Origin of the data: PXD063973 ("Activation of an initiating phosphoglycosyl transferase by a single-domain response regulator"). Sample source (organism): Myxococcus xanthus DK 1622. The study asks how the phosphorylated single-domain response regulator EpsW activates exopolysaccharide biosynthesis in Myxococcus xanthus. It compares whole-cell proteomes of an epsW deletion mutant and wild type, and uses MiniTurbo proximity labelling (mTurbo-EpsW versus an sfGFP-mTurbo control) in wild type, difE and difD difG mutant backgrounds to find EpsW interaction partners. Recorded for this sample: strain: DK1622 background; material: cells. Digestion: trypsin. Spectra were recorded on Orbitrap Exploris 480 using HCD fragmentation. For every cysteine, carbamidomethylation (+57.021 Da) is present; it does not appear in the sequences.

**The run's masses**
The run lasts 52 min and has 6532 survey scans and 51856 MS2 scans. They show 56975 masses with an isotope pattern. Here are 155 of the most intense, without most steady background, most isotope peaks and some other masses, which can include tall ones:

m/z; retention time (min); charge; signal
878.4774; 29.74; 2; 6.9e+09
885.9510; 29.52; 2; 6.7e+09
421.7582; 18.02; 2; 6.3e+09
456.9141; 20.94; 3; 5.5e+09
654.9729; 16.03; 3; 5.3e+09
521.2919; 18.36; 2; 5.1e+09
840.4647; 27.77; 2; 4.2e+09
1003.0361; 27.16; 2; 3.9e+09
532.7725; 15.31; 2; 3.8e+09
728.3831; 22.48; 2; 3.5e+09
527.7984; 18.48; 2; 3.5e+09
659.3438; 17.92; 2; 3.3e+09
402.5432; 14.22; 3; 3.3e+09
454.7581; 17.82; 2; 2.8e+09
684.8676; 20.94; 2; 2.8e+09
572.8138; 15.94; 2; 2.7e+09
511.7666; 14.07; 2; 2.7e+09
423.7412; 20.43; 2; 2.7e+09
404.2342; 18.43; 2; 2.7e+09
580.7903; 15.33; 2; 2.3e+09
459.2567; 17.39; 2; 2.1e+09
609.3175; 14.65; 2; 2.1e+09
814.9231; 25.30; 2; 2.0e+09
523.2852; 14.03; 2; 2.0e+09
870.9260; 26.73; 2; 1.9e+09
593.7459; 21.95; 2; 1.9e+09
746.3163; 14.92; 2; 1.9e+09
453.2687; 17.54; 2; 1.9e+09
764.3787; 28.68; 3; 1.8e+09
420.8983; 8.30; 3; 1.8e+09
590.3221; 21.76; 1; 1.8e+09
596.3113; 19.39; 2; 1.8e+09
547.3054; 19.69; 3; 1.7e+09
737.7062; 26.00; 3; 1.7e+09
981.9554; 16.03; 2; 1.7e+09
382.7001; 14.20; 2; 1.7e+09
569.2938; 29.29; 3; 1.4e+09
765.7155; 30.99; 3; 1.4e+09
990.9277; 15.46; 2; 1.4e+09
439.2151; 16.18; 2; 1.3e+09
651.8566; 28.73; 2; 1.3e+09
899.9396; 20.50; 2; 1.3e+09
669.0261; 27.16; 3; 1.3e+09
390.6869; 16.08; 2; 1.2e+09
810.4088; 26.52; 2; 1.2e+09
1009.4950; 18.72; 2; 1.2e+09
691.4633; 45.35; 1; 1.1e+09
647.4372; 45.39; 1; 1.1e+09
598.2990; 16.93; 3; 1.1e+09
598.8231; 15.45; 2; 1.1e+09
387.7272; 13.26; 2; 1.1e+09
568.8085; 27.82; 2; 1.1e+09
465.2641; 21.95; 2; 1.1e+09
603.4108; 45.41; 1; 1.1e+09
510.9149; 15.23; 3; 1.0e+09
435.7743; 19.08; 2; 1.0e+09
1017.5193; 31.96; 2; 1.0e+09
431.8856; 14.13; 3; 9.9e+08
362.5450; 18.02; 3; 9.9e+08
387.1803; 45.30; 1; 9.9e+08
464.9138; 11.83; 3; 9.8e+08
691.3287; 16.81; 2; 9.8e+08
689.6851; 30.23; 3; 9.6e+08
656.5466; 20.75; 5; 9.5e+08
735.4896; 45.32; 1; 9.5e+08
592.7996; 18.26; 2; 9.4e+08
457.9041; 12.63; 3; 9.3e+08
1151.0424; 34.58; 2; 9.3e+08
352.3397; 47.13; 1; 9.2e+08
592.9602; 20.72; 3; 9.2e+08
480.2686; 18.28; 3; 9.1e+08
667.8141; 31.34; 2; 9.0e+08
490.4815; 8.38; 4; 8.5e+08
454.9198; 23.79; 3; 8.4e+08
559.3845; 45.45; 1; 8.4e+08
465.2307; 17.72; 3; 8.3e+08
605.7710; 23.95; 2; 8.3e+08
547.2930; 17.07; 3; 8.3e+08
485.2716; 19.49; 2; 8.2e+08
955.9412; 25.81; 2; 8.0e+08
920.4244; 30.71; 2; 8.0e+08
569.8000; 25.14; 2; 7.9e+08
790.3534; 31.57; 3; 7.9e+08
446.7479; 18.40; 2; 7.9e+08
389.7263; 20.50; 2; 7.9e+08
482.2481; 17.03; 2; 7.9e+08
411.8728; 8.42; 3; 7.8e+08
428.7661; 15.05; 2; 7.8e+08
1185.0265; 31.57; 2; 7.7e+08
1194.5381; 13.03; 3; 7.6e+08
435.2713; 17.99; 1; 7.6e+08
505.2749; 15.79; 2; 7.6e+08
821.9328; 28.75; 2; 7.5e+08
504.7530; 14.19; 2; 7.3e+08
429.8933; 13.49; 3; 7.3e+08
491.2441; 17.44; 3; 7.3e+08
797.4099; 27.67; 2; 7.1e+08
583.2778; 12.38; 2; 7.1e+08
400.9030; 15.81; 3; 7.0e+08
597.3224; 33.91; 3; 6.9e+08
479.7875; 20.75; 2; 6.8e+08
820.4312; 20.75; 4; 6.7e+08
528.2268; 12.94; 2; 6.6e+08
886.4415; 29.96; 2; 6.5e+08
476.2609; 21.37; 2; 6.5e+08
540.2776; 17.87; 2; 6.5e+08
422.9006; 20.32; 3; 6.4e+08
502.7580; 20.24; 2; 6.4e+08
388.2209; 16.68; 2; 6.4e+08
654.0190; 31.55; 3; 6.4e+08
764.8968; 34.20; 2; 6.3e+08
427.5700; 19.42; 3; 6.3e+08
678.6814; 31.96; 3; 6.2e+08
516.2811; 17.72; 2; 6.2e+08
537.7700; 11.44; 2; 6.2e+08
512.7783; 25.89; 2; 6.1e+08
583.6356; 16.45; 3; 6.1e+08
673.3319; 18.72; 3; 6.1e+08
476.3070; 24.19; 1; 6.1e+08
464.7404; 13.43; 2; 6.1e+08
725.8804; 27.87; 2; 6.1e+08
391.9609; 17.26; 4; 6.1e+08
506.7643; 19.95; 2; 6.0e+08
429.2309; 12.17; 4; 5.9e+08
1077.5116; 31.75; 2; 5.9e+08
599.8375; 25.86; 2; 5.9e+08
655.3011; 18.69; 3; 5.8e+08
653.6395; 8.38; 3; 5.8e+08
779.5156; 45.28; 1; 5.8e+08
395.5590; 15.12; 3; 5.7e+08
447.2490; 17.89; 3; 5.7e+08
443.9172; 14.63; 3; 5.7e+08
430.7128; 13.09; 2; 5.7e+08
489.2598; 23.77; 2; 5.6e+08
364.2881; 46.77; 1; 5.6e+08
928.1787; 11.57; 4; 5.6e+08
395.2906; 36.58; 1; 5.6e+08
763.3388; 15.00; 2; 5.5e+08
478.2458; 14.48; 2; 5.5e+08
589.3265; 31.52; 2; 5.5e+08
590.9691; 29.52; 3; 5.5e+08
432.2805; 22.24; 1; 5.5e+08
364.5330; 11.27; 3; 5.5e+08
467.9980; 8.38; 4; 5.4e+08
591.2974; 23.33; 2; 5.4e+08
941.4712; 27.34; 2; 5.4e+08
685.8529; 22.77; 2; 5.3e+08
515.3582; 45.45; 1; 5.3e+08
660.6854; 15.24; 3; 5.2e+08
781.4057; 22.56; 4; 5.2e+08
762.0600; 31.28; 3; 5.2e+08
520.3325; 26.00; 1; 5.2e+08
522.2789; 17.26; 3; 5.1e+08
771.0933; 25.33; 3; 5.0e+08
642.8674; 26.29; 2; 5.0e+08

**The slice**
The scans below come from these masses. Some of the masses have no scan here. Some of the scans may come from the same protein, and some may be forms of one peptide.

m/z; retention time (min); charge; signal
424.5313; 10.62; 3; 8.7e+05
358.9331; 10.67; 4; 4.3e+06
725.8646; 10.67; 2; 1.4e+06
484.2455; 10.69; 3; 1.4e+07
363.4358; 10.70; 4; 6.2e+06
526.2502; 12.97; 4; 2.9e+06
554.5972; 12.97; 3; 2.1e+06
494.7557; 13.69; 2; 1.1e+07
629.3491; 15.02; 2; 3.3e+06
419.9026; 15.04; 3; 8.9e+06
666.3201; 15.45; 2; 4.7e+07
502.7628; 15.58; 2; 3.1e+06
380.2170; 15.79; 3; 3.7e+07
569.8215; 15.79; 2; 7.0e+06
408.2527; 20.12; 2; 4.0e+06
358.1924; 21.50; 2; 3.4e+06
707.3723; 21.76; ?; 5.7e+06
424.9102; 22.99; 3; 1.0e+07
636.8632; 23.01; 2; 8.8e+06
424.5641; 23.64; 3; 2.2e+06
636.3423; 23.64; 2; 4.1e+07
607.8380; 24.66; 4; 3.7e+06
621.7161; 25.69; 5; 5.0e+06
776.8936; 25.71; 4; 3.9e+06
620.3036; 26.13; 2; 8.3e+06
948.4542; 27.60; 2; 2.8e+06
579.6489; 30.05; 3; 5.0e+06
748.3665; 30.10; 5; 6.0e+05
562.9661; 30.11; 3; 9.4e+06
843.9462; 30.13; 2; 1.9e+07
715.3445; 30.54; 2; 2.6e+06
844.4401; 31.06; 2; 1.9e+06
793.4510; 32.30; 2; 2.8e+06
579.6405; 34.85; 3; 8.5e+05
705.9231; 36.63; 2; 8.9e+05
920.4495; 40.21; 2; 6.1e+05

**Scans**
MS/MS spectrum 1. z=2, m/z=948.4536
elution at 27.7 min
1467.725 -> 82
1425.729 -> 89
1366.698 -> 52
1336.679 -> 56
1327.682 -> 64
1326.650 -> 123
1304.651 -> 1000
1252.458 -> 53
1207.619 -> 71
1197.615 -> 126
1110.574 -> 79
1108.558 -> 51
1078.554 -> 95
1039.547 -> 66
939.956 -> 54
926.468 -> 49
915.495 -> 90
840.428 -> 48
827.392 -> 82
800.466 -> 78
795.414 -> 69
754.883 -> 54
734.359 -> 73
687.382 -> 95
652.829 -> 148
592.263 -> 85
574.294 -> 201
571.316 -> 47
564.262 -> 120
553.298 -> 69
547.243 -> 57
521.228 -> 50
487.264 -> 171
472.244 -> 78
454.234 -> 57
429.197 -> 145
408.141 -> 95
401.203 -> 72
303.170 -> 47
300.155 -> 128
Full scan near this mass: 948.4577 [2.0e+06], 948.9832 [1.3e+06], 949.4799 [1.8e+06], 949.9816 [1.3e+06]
Labelled peaks: y4 at 487.264; y5 at 574.294; y6 at 687.382; y7 at 800.466; y8 at 915.495; y9 at 1078.554; y10 at 1207.619; y11 at 1304.651; y11^2 at 652.829; y12 at 1467.725; y12^2 at 734.359; b3 at 300.155; b4 at 429.197; b5 at 592.263; a4 at 401.203; precursor-17^2 at 939.956; internal-DEY at 408.141; internal-EYDI at 521.228
Proposed peptide: LADEYPEYDILSPQSR
Confidence: high, 99%
Competing matches: none found
From: Glyoxalase family protein (MXAN_5527, Q1D103)

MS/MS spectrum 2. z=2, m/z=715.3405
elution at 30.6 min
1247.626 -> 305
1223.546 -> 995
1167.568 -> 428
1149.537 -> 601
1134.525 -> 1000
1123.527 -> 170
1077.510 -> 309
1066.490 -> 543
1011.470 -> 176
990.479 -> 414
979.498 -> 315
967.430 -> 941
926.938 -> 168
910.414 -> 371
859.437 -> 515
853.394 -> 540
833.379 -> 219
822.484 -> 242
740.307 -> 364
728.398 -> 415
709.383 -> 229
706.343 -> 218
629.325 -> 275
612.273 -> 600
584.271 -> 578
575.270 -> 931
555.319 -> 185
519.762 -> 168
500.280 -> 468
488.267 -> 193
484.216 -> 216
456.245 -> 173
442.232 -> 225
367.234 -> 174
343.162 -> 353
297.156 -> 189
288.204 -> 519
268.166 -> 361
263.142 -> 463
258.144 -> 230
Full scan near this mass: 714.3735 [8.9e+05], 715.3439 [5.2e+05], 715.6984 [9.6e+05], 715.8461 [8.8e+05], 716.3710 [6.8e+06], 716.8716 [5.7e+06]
Labelled peaks: y2 at 263.142; b7 at 740.307; b8 at 853.394; b9 at 910.414; b10 at 967.430; b10^2 at 484.216; b11 at 1066.490; b12 at 1167.568; b12^2 at 584.271; b12-18 at 1149.537; b12-18^2 at 575.270; precursor-18^2 at 706.343; internal-GVT at 258.144; internal-DLGG at 343.162
Proposed peptide: VGHAEMDLGGVTLM
Confidence: medium, 70%
Competing matches: none found
From: Glyoxalase family protein (MXAN_5527, Q1D103), if the peptide is right

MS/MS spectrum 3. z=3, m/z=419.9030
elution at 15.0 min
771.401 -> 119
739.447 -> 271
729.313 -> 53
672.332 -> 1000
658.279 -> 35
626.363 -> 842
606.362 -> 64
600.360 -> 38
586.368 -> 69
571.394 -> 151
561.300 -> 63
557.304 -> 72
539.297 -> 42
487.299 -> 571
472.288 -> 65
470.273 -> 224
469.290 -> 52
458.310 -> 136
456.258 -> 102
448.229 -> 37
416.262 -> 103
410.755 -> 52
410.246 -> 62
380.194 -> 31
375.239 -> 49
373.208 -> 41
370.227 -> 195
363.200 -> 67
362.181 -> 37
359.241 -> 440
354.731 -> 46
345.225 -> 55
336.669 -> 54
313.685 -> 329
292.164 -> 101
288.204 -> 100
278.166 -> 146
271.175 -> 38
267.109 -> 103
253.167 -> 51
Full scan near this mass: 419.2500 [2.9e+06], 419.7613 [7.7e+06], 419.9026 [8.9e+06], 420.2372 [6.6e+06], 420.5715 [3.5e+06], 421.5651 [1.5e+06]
Labelled peaks: y2 at 288.204; y3 at 359.241; y4 at 487.299; y5 at 586.368; b4 at 456.258; b5 at 557.304; b6 at 672.332; b6^2 at 336.669; b7 at 771.401; y2-17 at 271.175; y4-18 at 469.290; y4-17 at 470.273; b2-17 at 253.167; b5-18 at 539.297
Proposed peptide: LRADTDVQALR
Confidence: high, 99%
Competing matches: none found
From: Dihydroorotase (pyrC, Q1D6L8)

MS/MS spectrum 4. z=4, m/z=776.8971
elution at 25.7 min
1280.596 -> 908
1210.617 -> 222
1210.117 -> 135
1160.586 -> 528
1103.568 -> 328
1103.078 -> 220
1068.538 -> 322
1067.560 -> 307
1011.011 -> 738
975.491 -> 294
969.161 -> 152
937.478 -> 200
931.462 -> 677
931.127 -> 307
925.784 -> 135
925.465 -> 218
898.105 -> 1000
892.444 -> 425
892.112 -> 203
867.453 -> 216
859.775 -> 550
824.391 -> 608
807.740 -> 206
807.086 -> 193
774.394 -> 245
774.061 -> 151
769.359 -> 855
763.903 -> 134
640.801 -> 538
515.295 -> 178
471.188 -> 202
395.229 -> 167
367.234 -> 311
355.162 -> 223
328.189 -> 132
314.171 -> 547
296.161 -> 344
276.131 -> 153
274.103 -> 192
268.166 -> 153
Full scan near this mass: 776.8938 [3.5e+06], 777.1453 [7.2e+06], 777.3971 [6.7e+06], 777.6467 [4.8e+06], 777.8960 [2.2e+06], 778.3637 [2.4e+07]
Labelled peaks: y15^2 at 867.453; y17^2 at 975.491; y18^2 at 1011.011; y19^2 at 1067.560; y20^2 at 1103.078; y21^2 at 1160.586; y21^3 at 774.061; y22^2 at 1210.117; y22^3 at 807.086; y24^3 at 859.775; y25^3 at 898.105; y26^3 at 931.127; b3 at 314.171; b3-18 at 296.161; b4-18 at 395.229; internal-DGT at 274.103; internal-LVD at 328.189; y21^3 M+1 at 774.394; y26^3 M+1 at 931.462; y22^2 M+1 at 1210.617
Proposed peptide: EALVDGTVDAIATDHAPHGVLDKQVEFEK
Confidence: fairly high, 90%
Competing matches: none found
From: Dihydroorotase (pyrC, Q1D6L8)

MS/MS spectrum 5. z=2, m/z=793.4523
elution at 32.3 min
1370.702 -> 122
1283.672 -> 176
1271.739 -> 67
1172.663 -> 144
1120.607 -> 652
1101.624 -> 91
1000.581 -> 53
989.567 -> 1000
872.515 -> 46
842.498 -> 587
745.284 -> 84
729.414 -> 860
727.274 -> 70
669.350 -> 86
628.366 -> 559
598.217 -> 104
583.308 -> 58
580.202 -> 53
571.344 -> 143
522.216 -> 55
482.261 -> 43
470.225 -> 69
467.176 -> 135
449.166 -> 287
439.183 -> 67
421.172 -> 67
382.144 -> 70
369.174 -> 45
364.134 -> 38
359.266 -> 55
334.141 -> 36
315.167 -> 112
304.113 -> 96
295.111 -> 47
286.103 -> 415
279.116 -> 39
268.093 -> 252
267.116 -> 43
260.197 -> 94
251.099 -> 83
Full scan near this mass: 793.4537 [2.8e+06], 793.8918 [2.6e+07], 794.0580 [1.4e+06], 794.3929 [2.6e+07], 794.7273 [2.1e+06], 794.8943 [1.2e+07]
Labelled peaks: y8 at 872.515; y9 at 1000.581; y10 at 1101.624; y11 at 1172.663; y12 at 1271.739; b3 at 315.167
Proposed peptide: SNIVATQEVLTALAR
Confidence: fairly high, 90%
Competing matches: none found
From: Transcriptional regulator, MarR family (MXAN_6592, Q1CY10)
Likely interfering peptide: DTSYMFITGPDVIK/2 at m/z 793.89, with y2 at 260.197; b3 at 304.113; y3 at 359.266; b4 at 467.176; y5 at 571.344; b5 at 598.217; y6 at 628.366; y7 at 729.414; b6 at 745.284; y8 at 842.498; y9 at 989.567; y10 at 1120.607; y11 at 1283.672; y12 at 1370.702

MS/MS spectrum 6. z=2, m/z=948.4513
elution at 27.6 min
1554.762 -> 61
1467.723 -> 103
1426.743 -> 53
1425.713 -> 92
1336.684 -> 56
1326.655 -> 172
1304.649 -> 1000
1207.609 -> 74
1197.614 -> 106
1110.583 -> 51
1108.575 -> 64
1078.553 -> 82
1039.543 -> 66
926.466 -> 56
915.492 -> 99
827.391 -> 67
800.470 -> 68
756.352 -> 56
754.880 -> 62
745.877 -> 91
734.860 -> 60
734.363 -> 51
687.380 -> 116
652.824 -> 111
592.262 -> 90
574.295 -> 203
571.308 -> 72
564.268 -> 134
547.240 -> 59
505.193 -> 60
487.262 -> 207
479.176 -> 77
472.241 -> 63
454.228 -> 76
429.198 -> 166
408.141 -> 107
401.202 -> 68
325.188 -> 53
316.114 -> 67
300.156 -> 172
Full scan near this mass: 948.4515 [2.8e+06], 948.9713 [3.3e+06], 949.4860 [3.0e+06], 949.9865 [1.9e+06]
Same precursor as scan 1 and at about the same time. Recurring here: that scan's y7, y8, y9, y10, y11, y11^2, y12 and y12^2.
Labelled peaks: y4 at 487.262; y5 at 574.295; y6 at 687.380; y7 at 800.470; y8 at 915.492; y9 at 1078.553; y10 at 1207.609; y11 at 1304.649; y11^2 at 652.824; y12 at 1467.723; y12^2 at 734.363; b3 at 300.156; b4 at 429.198; b5 at 592.262; a4 at 401.202; a5 at 564.268; internal-ADE at 316.114; internal-DEY at 408.141; internal-ADEY at 479.176; internal-DEYP at 505.193; y12^2 M+1 at 734.860
Proposed peptide: LADEYPEYDILSPQSR
Confidence: high, 99%
Competing matches: none found
From: Glyoxalase family protein (MXAN_5527, Q1D103)

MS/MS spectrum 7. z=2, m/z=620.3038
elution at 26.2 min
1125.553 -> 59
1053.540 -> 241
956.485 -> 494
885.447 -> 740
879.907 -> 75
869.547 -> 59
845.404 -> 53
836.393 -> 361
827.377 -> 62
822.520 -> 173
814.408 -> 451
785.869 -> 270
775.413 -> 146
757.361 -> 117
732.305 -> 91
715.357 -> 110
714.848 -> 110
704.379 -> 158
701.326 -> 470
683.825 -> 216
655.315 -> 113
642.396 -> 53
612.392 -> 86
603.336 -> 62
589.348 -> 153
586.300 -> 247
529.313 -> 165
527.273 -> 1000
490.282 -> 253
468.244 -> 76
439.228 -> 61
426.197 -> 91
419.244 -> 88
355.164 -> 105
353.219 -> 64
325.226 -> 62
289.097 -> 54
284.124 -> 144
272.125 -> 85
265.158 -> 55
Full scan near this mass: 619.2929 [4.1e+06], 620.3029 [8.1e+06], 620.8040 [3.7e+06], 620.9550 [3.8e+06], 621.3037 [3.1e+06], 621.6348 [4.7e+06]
Labelled peaks: y3 at 439.228; y4 at 586.300; y5 at 701.326; y6 at 814.408; y7 at 885.447; y8 at 956.485; y9 at 1053.540; y9^2 at 527.273; b3 at 284.124; b4 at 355.164; b5 at 426.197; internal-PAAL at 353.219; internal-PAALD at 468.244
Proposed peptide: DAPAALDFYTR
Confidence: high, 99%
Competing matches: none found
From: Glyoxalase family protein (MXAN_5527, Q1D103)

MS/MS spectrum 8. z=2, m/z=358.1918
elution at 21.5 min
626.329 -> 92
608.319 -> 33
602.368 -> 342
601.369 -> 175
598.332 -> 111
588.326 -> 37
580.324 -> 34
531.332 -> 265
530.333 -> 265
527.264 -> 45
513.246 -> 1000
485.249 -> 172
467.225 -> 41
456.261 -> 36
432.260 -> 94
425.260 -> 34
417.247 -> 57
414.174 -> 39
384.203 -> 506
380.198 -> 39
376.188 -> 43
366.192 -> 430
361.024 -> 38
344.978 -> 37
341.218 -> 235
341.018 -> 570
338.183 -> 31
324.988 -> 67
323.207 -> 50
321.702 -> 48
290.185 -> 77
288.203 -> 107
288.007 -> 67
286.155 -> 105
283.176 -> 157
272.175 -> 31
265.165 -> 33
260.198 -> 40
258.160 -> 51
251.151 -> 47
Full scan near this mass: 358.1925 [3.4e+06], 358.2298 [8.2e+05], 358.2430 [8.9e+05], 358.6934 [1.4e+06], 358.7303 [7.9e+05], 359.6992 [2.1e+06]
Labelled peaks: none made
Proposed peptide: unknown

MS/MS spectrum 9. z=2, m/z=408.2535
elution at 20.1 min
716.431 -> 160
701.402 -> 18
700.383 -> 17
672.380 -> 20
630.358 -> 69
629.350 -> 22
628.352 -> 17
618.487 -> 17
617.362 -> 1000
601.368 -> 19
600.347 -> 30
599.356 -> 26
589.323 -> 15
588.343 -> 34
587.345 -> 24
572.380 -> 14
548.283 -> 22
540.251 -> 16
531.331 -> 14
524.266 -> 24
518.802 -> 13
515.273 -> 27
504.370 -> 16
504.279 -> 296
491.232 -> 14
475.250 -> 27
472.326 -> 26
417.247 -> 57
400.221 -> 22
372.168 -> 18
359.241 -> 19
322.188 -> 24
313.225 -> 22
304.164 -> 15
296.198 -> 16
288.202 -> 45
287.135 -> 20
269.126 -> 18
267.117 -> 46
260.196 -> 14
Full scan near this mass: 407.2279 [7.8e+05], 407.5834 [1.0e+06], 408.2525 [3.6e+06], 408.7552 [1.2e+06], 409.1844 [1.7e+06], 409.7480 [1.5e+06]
Labelled peaks: y2 at 288.202; y3 at 417.247; y4 at 504.279; y5 at 617.362; y6 at 716.431; y3-17 at 400.221; y5-18 at 599.356
Proposed peptide: VVLSEIR
Confidence: high, 99%
Competing matches: none found
From: Endonuclease GajA/Old nuclease/RecF-like AAA domain-containing protein (MXAN_5535, Q1D0Z7)

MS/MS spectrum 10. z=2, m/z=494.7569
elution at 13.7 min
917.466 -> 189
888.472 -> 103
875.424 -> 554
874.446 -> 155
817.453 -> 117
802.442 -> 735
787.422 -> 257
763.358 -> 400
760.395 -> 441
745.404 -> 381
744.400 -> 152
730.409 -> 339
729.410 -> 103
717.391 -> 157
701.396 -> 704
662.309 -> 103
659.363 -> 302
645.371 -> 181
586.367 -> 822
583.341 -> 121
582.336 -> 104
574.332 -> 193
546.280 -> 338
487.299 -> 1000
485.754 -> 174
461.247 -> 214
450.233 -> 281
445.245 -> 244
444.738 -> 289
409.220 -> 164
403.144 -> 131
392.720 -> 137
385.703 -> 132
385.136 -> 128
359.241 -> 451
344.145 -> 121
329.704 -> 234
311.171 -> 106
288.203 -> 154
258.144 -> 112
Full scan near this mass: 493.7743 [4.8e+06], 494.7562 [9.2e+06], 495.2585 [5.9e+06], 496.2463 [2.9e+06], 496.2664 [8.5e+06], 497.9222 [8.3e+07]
Compared with scan 3, the neutral mass is about 269.19 Da lighter. The peaks in common include that scan's y2, y3, y4 and y5. Shifted by that mass: that scan's b6 to 403.144 (b4 here).
Labelled peaks: y2 at 288.203; y3 at 359.241; y4 at 487.299; y5 at 586.367; y6 at 701.396; y7 at 802.442; y8 at 917.466; b4 at 403.144; y7-18^2 at 392.720; y8-18^2 at 450.233; b4-18 at 385.136; precursor-18^2 at 485.754
Proposed peptide: ADTDVQALR
Confidence: high, 99%
Competing matches: none found
From: Dihydroorotase (pyrC, Q1D6L8)

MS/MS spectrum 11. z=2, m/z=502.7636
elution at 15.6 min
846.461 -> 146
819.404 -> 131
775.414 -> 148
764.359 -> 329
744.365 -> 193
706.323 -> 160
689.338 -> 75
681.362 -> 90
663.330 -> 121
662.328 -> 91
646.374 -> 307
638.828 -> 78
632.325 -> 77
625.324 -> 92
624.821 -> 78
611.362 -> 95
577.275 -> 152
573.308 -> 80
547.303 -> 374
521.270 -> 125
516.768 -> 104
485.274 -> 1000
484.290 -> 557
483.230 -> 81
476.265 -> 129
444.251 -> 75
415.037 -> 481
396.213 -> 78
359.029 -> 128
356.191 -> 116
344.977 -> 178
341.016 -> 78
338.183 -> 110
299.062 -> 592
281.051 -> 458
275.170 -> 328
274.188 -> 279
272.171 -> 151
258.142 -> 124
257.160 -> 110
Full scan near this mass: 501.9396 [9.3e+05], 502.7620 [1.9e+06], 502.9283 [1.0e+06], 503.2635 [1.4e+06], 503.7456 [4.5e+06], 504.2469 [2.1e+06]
Labelled peaks: y4 at 476.265; y5 at 547.303; y6 at 646.374; y7 at 775.414
Proposed peptide: ASAEVAMVAR
Confidence: fairly high, 90%
Competing matches: none found
From: Dihydroorotase (pyrC, Q1D6L8)

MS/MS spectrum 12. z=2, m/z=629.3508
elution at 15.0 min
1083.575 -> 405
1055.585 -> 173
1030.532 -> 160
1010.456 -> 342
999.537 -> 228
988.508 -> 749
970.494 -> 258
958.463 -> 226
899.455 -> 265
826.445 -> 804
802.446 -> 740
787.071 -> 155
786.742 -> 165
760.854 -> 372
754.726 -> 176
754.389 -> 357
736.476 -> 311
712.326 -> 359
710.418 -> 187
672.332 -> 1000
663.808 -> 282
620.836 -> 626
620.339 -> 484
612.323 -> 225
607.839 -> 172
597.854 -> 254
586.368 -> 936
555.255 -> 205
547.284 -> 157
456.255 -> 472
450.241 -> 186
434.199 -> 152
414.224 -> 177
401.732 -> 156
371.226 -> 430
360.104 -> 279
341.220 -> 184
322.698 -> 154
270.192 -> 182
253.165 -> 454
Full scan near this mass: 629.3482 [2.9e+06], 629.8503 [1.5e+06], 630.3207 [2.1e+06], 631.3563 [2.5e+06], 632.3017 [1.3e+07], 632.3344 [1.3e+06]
The same neutral mass as scan 3, in a different charge state and at about the same time. Recurring here: that scan's b4, b6 and y5.
Labelled peaks: y5 at 586.368; y7 at 802.446; y7^2 at 401.732; y9 at 988.508; b2 at 270.192; b4 at 456.255; b6 at 672.332; b8 at 899.455; b8^2 at 450.241; b9 at 970.494; b10 at 1083.575; b2-17 at 253.165; a10 at 1055.585; precursor-18^2 at 620.339; precursor-17^2 at 620.836
Proposed peptide: LRADTDVQALR
Confidence: high, 99%
Competing matches: none found
From: Dihydroorotase (pyrC, Q1D6L8)

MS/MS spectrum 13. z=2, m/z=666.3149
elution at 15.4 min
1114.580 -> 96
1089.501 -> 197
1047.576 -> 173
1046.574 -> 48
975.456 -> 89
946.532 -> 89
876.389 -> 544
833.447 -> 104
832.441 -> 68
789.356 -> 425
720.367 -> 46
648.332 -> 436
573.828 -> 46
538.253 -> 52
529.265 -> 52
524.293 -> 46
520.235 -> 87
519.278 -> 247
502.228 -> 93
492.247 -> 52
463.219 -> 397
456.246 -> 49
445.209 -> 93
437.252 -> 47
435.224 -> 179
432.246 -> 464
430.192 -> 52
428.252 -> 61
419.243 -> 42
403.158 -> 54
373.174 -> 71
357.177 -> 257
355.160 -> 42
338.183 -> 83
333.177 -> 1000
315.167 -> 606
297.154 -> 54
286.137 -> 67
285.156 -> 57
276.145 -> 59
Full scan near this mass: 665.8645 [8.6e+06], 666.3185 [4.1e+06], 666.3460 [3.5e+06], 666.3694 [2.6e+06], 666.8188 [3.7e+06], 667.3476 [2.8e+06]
Labelled peaks: y6 at 789.356; y7 at 876.389; y8 at 975.456; y9 at 1089.501; b3 at 357.177; b4 at 456.246; a4 at 428.252; internal-ENVS at 430.192
Proposed peptide: IENVSPEEMQR
Confidence: fairly high, 90%
Competing matches: none found
From: Glyoxalase family protein (MXAN_5527, Q1D103)

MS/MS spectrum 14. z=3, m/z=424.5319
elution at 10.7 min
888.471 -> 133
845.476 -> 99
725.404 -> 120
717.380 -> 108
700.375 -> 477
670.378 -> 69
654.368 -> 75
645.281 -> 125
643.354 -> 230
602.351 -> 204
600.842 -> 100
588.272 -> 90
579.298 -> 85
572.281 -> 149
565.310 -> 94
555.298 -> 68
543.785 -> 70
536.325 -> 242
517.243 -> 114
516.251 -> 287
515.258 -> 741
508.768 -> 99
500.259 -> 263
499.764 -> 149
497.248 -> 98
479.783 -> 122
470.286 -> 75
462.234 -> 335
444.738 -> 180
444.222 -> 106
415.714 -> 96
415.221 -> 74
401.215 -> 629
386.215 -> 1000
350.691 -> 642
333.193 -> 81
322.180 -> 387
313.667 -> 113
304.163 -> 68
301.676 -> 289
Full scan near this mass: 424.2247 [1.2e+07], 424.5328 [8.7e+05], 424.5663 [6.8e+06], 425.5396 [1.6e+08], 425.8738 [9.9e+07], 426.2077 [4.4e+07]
Labelled peaks: y5 at 643.354; y5^2 at 322.180; y6 at 700.375; y6^2 at 350.691; y5-17^2 at 313.667
Proposed peptide: CPNEAGPKENR
Confidence: fairly high, 90%
Competing matches: none found
From: OmpA domain protein (MXAN_5042, Q1D2C6)
Likely interfering peptide: AAIQYAVDHKR/3 at m/z 424.56, with y4 at 555.298; y5 at 654.368; y6 at 725.404; y7 at 888.471

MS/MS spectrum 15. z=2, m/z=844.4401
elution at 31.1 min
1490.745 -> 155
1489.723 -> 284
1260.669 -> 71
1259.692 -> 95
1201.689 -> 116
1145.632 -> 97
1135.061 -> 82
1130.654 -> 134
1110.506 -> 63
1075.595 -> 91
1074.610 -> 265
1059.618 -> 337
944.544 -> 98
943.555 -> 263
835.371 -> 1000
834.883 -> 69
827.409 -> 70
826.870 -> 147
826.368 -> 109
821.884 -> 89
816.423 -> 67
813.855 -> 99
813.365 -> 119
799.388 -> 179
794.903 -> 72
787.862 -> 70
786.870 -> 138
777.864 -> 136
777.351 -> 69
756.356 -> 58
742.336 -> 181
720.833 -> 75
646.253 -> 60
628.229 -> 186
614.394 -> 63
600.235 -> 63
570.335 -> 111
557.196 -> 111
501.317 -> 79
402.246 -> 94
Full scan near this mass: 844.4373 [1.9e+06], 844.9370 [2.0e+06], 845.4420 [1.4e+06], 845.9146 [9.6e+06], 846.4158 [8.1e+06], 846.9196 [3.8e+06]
Labelled peaks: y3 at 402.246; y4 at 501.317; y5 at 614.394; y8 at 943.555; y9 at 1074.610; y10 at 1145.632; y11 at 1260.669; y13 at 1489.723; y14^2 at 794.903; b8-18 at 826.368
Proposed peptide: VVNDN[+0.9840]AMVTELVLNR
Confidence: low, 60%
Competing matches: VVN[+0.9840]DNAMVTELVLNR [very low, 35%]
Positional isomers that this scan does not fully resolve.
From: Dihydroorotase (pyrC, Q1D6L8)

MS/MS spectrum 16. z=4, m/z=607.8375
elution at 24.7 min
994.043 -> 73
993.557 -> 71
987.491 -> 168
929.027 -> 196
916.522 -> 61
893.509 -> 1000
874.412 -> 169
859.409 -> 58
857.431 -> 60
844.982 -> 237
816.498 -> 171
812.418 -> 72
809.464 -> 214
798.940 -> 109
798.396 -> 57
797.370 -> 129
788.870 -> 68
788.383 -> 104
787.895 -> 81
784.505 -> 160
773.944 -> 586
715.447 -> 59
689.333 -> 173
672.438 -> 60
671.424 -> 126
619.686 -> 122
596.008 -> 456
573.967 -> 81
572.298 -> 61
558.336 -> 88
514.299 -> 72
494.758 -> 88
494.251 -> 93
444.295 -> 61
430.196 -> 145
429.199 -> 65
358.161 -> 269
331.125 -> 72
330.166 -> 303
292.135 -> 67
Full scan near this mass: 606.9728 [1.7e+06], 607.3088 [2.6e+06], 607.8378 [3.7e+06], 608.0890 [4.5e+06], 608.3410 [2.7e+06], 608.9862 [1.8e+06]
Labelled peaks: y4 at 444.295; y7 at 715.447; y8 at 816.498; y15^2 at 773.944; y16^2 at 809.464; y17^2 at 844.982; y18^2 at 893.509; y18^3 at 596.008; y19^2 at 929.027; y19^3 at 619.686; y20^2 at 993.557; b3 at 330.166; b5 at 572.298; internal-DLE at 358.161; internal-DLEA at 429.199
Proposed peptide: TLDLEAPAAPGRPSHVTASIGLVR
Confidence: fairly high, 90%
Competing matches: none found
From: Uncharacterized protein (MXAN_0377, Q1DFC2)

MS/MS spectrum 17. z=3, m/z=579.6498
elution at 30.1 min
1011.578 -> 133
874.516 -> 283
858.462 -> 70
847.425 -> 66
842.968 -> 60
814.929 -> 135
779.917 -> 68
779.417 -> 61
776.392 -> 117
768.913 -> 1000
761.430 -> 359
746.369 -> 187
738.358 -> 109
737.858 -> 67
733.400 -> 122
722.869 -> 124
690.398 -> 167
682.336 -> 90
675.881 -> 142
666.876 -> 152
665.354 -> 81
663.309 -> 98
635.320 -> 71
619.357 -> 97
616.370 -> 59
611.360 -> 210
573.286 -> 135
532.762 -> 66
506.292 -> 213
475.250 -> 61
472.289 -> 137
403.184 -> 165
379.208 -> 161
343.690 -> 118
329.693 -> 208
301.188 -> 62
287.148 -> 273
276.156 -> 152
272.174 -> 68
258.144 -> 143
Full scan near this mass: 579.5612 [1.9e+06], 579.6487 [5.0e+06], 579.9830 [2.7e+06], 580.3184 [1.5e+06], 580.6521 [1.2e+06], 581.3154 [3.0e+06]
Labelled peaks: y4 at 472.289; y5 at 619.357; y6 at 690.398; y7 at 761.430; y8 at 874.516; y9 at 1011.578; y9^2 at 506.292; y11^2 at 611.360; y12^2 at 675.881; y13^2 at 733.400; y14^2 at 768.913; y12-18^2 at 666.876
Proposed peptide: TVADEPLHLAAFPLSR
Confidence: high, 99%
Competing matches: none found
From: Uncharacterized protein (MXAN_0377, Q1DFC2)

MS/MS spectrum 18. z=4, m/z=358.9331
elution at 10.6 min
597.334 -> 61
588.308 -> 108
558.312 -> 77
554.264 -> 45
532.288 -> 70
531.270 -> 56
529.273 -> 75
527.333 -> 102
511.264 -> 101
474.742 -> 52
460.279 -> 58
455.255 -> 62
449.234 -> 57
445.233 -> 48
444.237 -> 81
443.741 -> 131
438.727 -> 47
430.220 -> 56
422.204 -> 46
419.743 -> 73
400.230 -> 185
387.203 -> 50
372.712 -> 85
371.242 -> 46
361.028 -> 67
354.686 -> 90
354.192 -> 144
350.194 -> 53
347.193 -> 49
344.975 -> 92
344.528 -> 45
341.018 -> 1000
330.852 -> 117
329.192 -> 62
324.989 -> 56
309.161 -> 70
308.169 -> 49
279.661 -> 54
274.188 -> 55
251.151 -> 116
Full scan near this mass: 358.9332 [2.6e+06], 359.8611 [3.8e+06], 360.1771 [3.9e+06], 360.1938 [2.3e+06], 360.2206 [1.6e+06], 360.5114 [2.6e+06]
Labelled peaks: y2 at 274.188; y4 at 400.230; y5 at 529.273; b2 at 251.151; b5 at 558.312; b5^2 at 279.661; b6^2 at 329.192; b7^2 at 372.712; y5-18 at 511.264; internal-HVA at 308.169; internal-HVAH at 445.233
Proposed peptide: LHVAHVSCEGS[-18.0106]VR
Confidence: medium, 80%
Competing matches: none found
From: Dihydroorotase (pyrC, Q1D6L8), if the peptide is right

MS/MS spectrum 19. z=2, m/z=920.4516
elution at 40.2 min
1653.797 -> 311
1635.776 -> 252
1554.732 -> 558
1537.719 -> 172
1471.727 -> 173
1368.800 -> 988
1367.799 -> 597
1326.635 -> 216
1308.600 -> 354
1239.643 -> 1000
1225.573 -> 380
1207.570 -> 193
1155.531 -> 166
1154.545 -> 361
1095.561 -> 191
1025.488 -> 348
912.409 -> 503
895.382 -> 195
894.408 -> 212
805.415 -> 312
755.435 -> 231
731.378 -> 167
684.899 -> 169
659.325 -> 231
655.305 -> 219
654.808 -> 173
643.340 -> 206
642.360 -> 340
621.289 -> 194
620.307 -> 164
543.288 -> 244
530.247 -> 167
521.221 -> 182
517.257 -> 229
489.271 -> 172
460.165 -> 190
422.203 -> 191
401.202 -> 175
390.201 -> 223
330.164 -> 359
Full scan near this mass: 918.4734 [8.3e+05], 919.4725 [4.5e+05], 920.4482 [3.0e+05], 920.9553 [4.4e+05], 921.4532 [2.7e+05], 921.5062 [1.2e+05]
Labelled peaks: y4 at 401.202; b5 at 460.165; b10 at 912.409; b11 at 1025.488; b12 at 1154.545; b13 at 1225.573; b14 at 1326.635; b16 at 1554.732; b17 at 1653.797; b10-18 at 894.408; b10-17 at 895.382; b13-18 at 1207.570; b14-18 at 1308.600; b16-17 at 1537.719; b17-18 at 1635.776; internal-TLD at 330.164
Proposed peptide: SEDGAGPANLLEATLDVPA
Confidence: high, 99%
Competing matches: none found
From: Uncharacterized protein (MXAN_0377, Q1DFC2)

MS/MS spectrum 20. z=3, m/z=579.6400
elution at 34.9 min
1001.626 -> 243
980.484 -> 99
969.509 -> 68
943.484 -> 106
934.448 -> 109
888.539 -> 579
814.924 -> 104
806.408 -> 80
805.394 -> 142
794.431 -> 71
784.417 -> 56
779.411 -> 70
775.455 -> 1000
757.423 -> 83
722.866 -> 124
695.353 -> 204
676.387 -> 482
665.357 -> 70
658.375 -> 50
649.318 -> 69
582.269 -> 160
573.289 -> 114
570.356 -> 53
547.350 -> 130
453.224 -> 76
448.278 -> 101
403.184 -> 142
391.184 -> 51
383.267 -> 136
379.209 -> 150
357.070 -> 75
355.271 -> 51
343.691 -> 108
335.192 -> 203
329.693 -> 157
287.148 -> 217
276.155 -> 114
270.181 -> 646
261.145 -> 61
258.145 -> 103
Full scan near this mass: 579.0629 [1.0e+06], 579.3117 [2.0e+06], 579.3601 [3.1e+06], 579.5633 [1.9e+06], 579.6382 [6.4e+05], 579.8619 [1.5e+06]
Labelled peaks: y3 at 453.224; y4 at 582.269; y5 at 695.353; y8 at 980.484; b7 at 757.423; b9 at 943.484
Proposed peptide: TYKGPPLGEVLEFMR
Confidence: fairly high, 90%
Competing matches: none found
From: Transcriptional regulator, MarR family (MXAN_6592, Q1CY10)

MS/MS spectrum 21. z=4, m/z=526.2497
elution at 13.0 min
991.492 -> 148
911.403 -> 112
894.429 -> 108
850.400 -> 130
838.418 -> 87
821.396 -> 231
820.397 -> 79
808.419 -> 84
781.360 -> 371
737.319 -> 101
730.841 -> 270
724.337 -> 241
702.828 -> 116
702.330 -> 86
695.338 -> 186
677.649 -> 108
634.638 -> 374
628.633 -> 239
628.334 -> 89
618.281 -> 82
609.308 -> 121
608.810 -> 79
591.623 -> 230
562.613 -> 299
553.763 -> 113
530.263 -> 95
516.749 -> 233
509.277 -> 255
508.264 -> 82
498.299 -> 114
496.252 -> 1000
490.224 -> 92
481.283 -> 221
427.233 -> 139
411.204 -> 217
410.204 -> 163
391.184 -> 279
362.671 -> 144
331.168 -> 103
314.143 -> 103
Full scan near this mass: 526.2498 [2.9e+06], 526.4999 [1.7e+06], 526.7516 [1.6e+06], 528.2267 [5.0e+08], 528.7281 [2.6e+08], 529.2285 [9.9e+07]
Labelled peaks: y4 at 490.224; y5^2 at 314.143; y6 at 724.337; y6^2 at 362.671; y7 at 781.360; y7^2 at 391.184; y8 at 894.429; y9 at 991.492; y9^2 at 496.252; y9^3 at 331.168; y10^2 at 553.763; y11^2 at 618.281; y13^2 at 702.330; y14^2 at 730.841; y15^3 at 530.263; y16^3 at 562.613; y17^3 at 591.623; y18^3 at 634.638; y19^3 at 677.649; b9-17 at 850.400; y13^2 M+1 at 702.828
Proposed peptide: AEESPKGPAEDPLGPHEGER
Confidence: high, 99%
Competing matches: none found
From: Transcriptional regulator, MarR family (MXAN_6592, Q1CY10)

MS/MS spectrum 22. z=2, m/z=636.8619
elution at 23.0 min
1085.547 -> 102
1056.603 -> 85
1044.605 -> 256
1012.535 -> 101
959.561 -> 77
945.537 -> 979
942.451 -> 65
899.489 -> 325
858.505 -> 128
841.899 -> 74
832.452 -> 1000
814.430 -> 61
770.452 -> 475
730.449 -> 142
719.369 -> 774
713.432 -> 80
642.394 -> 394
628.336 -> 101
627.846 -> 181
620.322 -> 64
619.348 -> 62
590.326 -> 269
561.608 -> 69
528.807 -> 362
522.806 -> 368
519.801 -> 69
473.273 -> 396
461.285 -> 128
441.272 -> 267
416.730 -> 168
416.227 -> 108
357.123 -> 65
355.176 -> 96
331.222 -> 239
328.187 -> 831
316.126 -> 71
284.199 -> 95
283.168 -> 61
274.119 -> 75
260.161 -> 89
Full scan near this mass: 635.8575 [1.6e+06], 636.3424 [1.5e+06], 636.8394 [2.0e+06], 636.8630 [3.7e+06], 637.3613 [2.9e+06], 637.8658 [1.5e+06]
Labelled peaks: y4 at 461.285; y5 at 590.326; y6 at 719.369; y7 at 832.452; y7^2 at 416.730; y8 at 945.537; y8^2 at 473.273; y9 at 1044.605; y9^2 at 522.806; b3 at 328.187; b4 at 441.272
Proposed peptide: DLVLLEETKGR
Confidence: high, 99%
Competing matches: none found
From: Dihydroorotase (pyrC, Q1D6L8)

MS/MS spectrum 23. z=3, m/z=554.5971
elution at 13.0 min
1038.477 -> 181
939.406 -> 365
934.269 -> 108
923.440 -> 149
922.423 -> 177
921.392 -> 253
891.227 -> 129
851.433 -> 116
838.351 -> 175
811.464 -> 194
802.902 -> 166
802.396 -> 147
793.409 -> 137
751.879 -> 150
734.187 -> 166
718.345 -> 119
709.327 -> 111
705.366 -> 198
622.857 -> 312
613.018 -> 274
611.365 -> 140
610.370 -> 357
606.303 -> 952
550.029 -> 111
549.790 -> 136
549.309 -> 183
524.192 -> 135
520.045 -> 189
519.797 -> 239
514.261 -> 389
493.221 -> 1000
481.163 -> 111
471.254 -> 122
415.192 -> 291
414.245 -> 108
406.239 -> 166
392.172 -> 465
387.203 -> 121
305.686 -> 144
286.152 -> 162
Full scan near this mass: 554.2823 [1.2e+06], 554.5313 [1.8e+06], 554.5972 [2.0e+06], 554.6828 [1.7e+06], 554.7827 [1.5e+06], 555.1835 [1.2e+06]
Labelled peaks: y3 at 392.172; y4 at 493.221; y5 at 606.303; y6 at 705.366; y13^2 at 718.345; b5-18 at 524.192; b7-18 at 709.327; b8-18 at 838.351; b9-18 at 939.406; b10-18 at 1038.477
Proposed peptide: EPGEEGKETVLTGCR
Confidence: fairly high, 90%
Competing matches: none found
From: Dihydroorotase (pyrC, Q1D6L8)

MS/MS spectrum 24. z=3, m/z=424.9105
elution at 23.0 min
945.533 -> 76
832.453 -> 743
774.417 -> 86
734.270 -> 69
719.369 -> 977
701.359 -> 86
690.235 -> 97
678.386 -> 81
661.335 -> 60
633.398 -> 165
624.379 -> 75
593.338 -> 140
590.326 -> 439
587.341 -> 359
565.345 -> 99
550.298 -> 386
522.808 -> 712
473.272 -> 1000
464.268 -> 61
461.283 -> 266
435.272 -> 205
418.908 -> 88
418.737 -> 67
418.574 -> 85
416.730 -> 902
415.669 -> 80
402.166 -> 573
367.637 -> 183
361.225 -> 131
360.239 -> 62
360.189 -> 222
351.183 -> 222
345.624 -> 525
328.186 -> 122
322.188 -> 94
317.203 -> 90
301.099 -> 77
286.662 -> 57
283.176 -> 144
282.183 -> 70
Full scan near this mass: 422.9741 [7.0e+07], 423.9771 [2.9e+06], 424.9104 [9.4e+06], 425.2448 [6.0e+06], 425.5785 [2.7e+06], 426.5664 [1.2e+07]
Same neutral mass as scan 22, in a different charge state and at about the same time. The peaks in common include that scan's y4, y5, y6, y7, y7^2, y8, y8^2 and y9^2.
Labelled peaks: y3 at 360.239; y4 at 461.283; y5 at 590.326; y6 at 719.369; y6^2 at 360.189; y7 at 832.453; y7^2 at 416.730; y8 at 945.533; y8^2 at 473.272; y9^2 at 522.808; b3 at 328.186; y5-18^2 at 286.662; y6-18 at 701.359; y6-18^2 at 351.183; y8-18^2 at 464.268; precursor-18^3 at 418.908
Proposed peptide: DLVLLEETKGR
Confidence: high, 99%
Competing matches: none found
From: Dihydroorotase (pyrC, Q1D6L8)

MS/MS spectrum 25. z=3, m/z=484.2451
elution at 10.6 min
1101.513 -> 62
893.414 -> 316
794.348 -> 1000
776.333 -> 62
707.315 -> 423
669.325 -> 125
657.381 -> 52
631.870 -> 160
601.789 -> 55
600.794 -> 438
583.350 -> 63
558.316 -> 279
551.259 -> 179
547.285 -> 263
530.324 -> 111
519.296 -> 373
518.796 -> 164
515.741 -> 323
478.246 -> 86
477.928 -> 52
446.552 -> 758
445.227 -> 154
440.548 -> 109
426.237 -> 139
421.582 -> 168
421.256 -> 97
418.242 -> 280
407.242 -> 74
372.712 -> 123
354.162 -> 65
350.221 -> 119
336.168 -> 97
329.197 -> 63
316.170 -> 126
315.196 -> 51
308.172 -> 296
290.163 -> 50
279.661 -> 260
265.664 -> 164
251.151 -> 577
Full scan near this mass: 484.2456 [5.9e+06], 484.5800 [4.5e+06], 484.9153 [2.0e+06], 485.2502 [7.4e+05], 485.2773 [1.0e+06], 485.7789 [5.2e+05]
Labelled peaks: y4 at 418.242; y5 at 547.285; y6 at 707.315; y6^2 at 354.162; y7 at 794.348; y8 at 893.414; y9^2 at 515.741; y10 at 1101.513; y10^2 at 551.259; y11^2 at 600.794; y12^2 at 669.325; y12^3 at 446.552; b2 at 251.151; b3 at 350.221; b4 at 421.256; b5 at 558.316; b5^2 at 279.661; b6 at 657.381; b6^2 at 329.197; b7^2 at 372.712; y7-18 at 776.333; a5 at 530.324; precursor-18^3 at 478.246; internal-HVA at 308.172; internal-VAHV at 407.242
Proposed peptide: LHVAHVSCEGSVR
Confidence: high, 99%
Competing matches: none found
From: Dihydroorotase (pyrC, Q1D6L8)

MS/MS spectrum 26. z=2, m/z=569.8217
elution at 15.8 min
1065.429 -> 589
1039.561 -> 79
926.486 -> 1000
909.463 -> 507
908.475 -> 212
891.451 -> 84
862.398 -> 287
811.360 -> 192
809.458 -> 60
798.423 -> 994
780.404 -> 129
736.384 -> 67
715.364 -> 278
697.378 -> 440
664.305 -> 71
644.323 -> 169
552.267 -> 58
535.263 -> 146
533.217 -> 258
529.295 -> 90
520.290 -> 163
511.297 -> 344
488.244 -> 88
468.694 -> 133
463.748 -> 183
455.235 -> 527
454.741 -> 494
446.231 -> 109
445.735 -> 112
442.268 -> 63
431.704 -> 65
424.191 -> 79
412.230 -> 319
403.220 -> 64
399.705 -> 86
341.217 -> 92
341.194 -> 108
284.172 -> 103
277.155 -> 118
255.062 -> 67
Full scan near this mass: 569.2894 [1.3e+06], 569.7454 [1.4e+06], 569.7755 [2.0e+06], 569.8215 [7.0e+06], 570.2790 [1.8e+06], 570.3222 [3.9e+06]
Labelled peaks: y2 at 284.172; y3 at 341.194; y4 at 412.230; y5 at 511.297; y6 at 697.378; y7 at 798.423; y8 at 926.486; y8^2 at 463.748; y9 at 1039.561; y9^2 at 520.290; b3 at 341.217; b4 at 442.268; y7-18 at 780.404; y8-18 at 908.475; y8-17 at 909.463; y8-18^2 at 454.741; y8-17^2 at 455.235
Proposed peptide: VIQTWVAGHK
Confidence: high, 99%
Competing matches: none found
From: Dihydroorotase (pyrC, Q1D6L8)

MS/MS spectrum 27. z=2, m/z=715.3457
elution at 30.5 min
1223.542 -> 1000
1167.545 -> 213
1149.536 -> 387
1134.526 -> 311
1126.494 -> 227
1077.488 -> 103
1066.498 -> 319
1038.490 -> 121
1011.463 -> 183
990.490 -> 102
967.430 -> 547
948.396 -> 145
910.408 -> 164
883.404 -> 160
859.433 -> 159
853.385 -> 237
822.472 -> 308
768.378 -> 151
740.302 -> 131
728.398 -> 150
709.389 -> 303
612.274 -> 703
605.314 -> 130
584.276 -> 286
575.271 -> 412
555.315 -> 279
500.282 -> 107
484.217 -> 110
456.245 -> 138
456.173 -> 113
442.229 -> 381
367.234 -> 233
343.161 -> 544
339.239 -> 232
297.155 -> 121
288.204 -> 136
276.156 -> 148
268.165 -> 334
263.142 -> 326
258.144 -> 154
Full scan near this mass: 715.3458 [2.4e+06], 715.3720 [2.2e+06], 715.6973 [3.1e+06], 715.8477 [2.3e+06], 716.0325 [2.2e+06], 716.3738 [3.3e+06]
Labelled peaks: y2 at 263.142; b7 at 740.302; b8 at 853.385; b9 at 910.408; b10 at 967.430; b10^2 at 484.217; b11 at 1066.498; b12 at 1167.545; b12^2 at 584.276; b12-18 at 1149.536; b12-18^2 at 575.271; internal-GVT at 258.144; internal-DLGG at 343.161
Proposed peptide: VGHAEMDLGGVTLM
Confidence: fairly high, 90%
Competing matches: none found
From: Glyoxalase family protein (MXAN_5527, Q1D103)

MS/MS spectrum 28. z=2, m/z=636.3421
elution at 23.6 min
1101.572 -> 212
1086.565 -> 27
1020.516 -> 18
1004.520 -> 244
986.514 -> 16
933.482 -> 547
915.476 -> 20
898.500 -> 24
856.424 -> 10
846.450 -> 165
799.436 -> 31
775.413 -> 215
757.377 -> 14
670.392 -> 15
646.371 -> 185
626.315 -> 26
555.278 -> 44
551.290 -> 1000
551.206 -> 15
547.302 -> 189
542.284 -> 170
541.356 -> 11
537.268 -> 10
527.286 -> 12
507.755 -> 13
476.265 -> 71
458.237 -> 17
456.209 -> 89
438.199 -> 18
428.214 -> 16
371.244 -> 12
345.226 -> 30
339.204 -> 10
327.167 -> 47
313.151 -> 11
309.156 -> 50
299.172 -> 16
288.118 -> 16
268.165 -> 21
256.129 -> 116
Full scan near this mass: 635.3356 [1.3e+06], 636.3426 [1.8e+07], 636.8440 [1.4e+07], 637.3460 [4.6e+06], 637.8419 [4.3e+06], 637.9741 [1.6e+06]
Compared with scan 11, this peptide measures about 267.16 Da heavier. Recurring here: scan 11's y4, y5, y6 and y7.
Labelled peaks: y3 at 345.226; y4 at 476.265; y5 at 547.302; y6 at 646.371; y7 at 775.413; y8 at 846.450; y9 at 933.482; y10 at 1004.520; y11 at 1101.572; y11^2 at 551.290; b3 at 268.165; b4 at 339.204; b7 at 626.315; y9-18 at 915.476; y9-18^2 at 458.237; y10-18 at 986.514; y11-18^2 at 542.284; internal-PAS at 256.129; internal-SAE at 288.118; internal-PASA at 327.167; internal-PASAE at 456.209; internal-PASAEV at 555.278
Proposed peptide: GIPASAEVAMVAR
Confidence: high, 99%
Competing matches: none found
From: Dihydroorotase (pyrC, Q1D6L8)

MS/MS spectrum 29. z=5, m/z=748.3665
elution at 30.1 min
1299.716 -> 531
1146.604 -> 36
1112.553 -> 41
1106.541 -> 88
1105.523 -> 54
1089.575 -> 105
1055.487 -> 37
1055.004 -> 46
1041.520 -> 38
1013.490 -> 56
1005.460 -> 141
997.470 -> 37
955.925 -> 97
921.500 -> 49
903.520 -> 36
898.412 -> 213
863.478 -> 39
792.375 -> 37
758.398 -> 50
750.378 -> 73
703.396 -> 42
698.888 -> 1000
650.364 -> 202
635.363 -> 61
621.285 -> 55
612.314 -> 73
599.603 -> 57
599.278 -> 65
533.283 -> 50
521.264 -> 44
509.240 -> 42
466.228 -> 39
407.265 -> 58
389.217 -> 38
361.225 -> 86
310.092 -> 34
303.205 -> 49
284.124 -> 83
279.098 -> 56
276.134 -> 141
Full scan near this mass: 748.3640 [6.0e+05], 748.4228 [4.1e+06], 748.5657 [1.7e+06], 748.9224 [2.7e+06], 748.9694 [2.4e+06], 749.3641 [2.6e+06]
Labelled peaks: y8 at 997.470; y13^2 at 792.375; y15^2 at 898.412; y15^3 at 599.278; y16^2 at 955.925; y17^2 at 1005.460; y18^2 at 1055.004; y19^2 at 1105.523; b3 at 276.134; b4 at 389.217; b10 at 921.500; b13 at 1146.604; a4 at 361.225; internal-PAD at 284.124; internal-PGAPAD at 509.240; internal-PGGHLA at 533.283
Proposed peptide: AFGLPGGHLAPGAPADVTVVDPDAEWTVDAHQFHSR
Confidence: fairly high, 90%
Competing matches: none found
From: Dihydroorotase (pyrC, Q1D6L8)
Likely interfering peptide: VPPLGESITEAVVGK/2 at m/z 748.42, with y3 at 303.205; b4 at 407.265; y7 at 703.396; y9 at 903.520; y11 at 1089.575; y13 at 1299.716

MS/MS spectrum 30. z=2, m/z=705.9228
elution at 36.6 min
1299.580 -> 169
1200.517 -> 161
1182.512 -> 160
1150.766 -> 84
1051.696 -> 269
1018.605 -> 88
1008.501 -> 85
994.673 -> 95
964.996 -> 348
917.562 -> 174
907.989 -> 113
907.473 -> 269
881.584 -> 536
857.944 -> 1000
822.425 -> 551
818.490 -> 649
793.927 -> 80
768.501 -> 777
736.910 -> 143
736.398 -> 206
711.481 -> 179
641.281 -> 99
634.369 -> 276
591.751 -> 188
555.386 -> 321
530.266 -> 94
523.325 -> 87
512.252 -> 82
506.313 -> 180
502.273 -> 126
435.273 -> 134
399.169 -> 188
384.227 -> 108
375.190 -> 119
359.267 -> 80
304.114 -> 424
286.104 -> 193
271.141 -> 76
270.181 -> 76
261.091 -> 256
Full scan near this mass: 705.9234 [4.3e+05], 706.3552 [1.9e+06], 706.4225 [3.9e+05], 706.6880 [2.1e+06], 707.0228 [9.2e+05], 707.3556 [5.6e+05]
Labelled peaks: y3 at 359.267; y5 at 555.386; y7 at 711.481; y8 at 768.501; y9 at 881.584; y10 at 994.673; y11 at 1051.696; y12 at 1150.766; b2 at 261.091; b5 at 530.266; b4-18 at 399.169; b5-18 at 512.252; a5 at 502.273; internal-VGL at 270.181
Proposed peptide: EMVGLLGGVPVLVK
Confidence: high, 99%
Competing matches: none found
From: Alpha-L-glutamate ligases, RimK family (MXAN_3061, Q1D7V4)

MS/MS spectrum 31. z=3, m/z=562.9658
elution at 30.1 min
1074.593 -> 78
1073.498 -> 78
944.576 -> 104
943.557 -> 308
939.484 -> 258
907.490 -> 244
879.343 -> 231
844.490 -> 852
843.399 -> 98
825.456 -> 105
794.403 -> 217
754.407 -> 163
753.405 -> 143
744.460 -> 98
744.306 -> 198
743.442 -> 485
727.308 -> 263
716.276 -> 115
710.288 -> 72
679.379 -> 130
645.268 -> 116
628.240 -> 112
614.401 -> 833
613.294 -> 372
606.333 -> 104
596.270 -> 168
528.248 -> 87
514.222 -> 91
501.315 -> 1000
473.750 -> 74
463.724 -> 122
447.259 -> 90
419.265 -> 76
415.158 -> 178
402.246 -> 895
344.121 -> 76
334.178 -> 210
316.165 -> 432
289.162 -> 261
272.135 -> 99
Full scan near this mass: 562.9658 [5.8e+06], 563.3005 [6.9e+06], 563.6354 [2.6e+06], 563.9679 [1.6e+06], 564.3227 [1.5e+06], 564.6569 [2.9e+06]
Labelled peaks: y2 at 289.162; y3 at 402.246; y4 at 501.315; y5 at 614.401; y6 at 743.442; y7 at 844.490; y8 at 943.557; y9 at 1074.593; b6 at 613.294; b8 at 843.399; b10 at 1073.498; y2-17 at 272.135; b6-17 at 596.270; b7-17 at 727.308; internal-NDN at 344.121; internal-NDNA at 415.158
Proposed peptide: VVNDNAMVTELVLNR
Confidence: high, 99%
Competing matches: none found
From: Dihydroorotase (pyrC, Q1D6L8)

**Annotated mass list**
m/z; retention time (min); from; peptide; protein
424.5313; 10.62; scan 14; CPNEAGPKENR; OmpA domain protein (Q1D2C6)
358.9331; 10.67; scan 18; LHVAHVSCEGS[-18.0106]VR (uncertain); pyrC, if the peptide is right
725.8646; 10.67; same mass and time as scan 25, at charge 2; LHVAHVSCEGSVR; pyrC
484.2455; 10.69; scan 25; LHVAHVSCEGSVR; pyrC
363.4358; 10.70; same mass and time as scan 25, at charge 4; LHVAHVSCEGSVR; pyrC
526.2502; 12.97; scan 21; AEESPKGPAEDPLGPHEGER; Transcriptional regulator, MarR family (Q1CY10)
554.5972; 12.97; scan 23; EPGEEGKETVLTGCR; pyrC
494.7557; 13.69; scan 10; ADTDVQALR; pyrC
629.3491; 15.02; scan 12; LRADTDVQALR; pyrC
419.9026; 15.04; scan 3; LRADTDVQALR; pyrC
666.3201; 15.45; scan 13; IENVSPEEMQR; Glyoxalase family protein (Q1D103)
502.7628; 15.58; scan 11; ASAEVAMVAR; pyrC
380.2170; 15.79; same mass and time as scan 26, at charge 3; VIQTWVAGHK; pyrC
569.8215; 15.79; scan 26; VIQTWVAGHK; pyrC
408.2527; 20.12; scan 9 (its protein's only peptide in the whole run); VVLSEIR; Endonuclease GajA/Old nuclease/RecF-like AAA domain-containing protein (Q1D0Z7) (rests on one peptide)
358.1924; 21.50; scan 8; not assigned; -
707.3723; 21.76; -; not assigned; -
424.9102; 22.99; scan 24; DLVLLEETKGR; pyrC
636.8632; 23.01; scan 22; DLVLLEETKGR; pyrC
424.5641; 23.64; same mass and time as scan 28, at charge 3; GIPASAEVAMVAR; pyrC
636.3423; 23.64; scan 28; GIPASAEVAMVAR; pyrC
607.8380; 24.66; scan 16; TLDLEAPAAPGRPSHVTASIGLVR; Uncharacterized protein (Q1DFC2)
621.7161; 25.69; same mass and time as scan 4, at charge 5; EALVDGTVDAIATDHAPHGVLDKQVEFEK; pyrC
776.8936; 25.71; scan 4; EALVDGTVDAIATDHAPHGVLDKQVEFEK; pyrC
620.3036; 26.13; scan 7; DAPAALDFYTR; Glyoxalase family protein (Q1D103)
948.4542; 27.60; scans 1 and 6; LADEYPEYDILSPQSR; Glyoxalase family protein (Q1D103)
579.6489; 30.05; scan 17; TVADEPLHLAAFPLSR; Uncharacterized protein (Q1DFC2)
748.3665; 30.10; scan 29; AFGLPGGHLAPGAPADVTVVDPDAEWTVDAHQFHSR; pyrC
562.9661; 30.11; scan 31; VVNDNAMVTELVLNR; pyrC
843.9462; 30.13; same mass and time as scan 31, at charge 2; VVNDNAMVTELVLNR; pyrC
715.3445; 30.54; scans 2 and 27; VGHAEMDLGGVTLM; Glyoxalase family protein (Q1D103)
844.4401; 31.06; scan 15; VVNDN[+0.9840]AMVTELVLNR (site uncertain); pyrC
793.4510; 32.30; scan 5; SNIVATQEVLTALAR; Transcriptional regulator, MarR family (Q1CY10)
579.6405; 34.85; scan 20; TYKGPPLGEVLEFMR; Transcriptional regulator, MarR family (Q1CY10)
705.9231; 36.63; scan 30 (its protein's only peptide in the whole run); EMVGLLGGVPVLVK; Alpha-L-glutamate ligases, RimK family (Q1D7V4) (rests on one peptide)
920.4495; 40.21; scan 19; SEDGAGPANLLEATLDVPA; Uncharacterized protein (Q1DFC2)

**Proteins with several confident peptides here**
- Scans 1, 6, 7, 13 and 27: 4 peptides of Glyoxalase family protein (MXAN_5527, Q1D103). These scans cover residues 27-37, 54-83 and 141-151 of its 159 residues. Scan 2 may belong here too.
- Scans 3, 4, 10, 11, 12, 15, 22, 23, 24, 25, 26, 28, 29 and 31: 11 peptides of Dihydroorotase (pyrC, Q1D6L8). These scans cover residues 69-83, 101-115, 208-244, 285-324, 364-399 and 414-423 of its 437 residues. Scan 18 may belong here too.
- Scans 5, 20 and 21: 3 peptides of Transcriptional regulator, MarR family (MXAN_6592, Q1CY10). These scans cover residues 3-37 and 150-164 of its 187 residues.
- Scans 16, 17 and 19: 3 peptides of Uncharacterized protein (MXAN_0377, Q1DFC2). These scans cover residues 9-32, 39-54 and 286-304 of its 304 residues.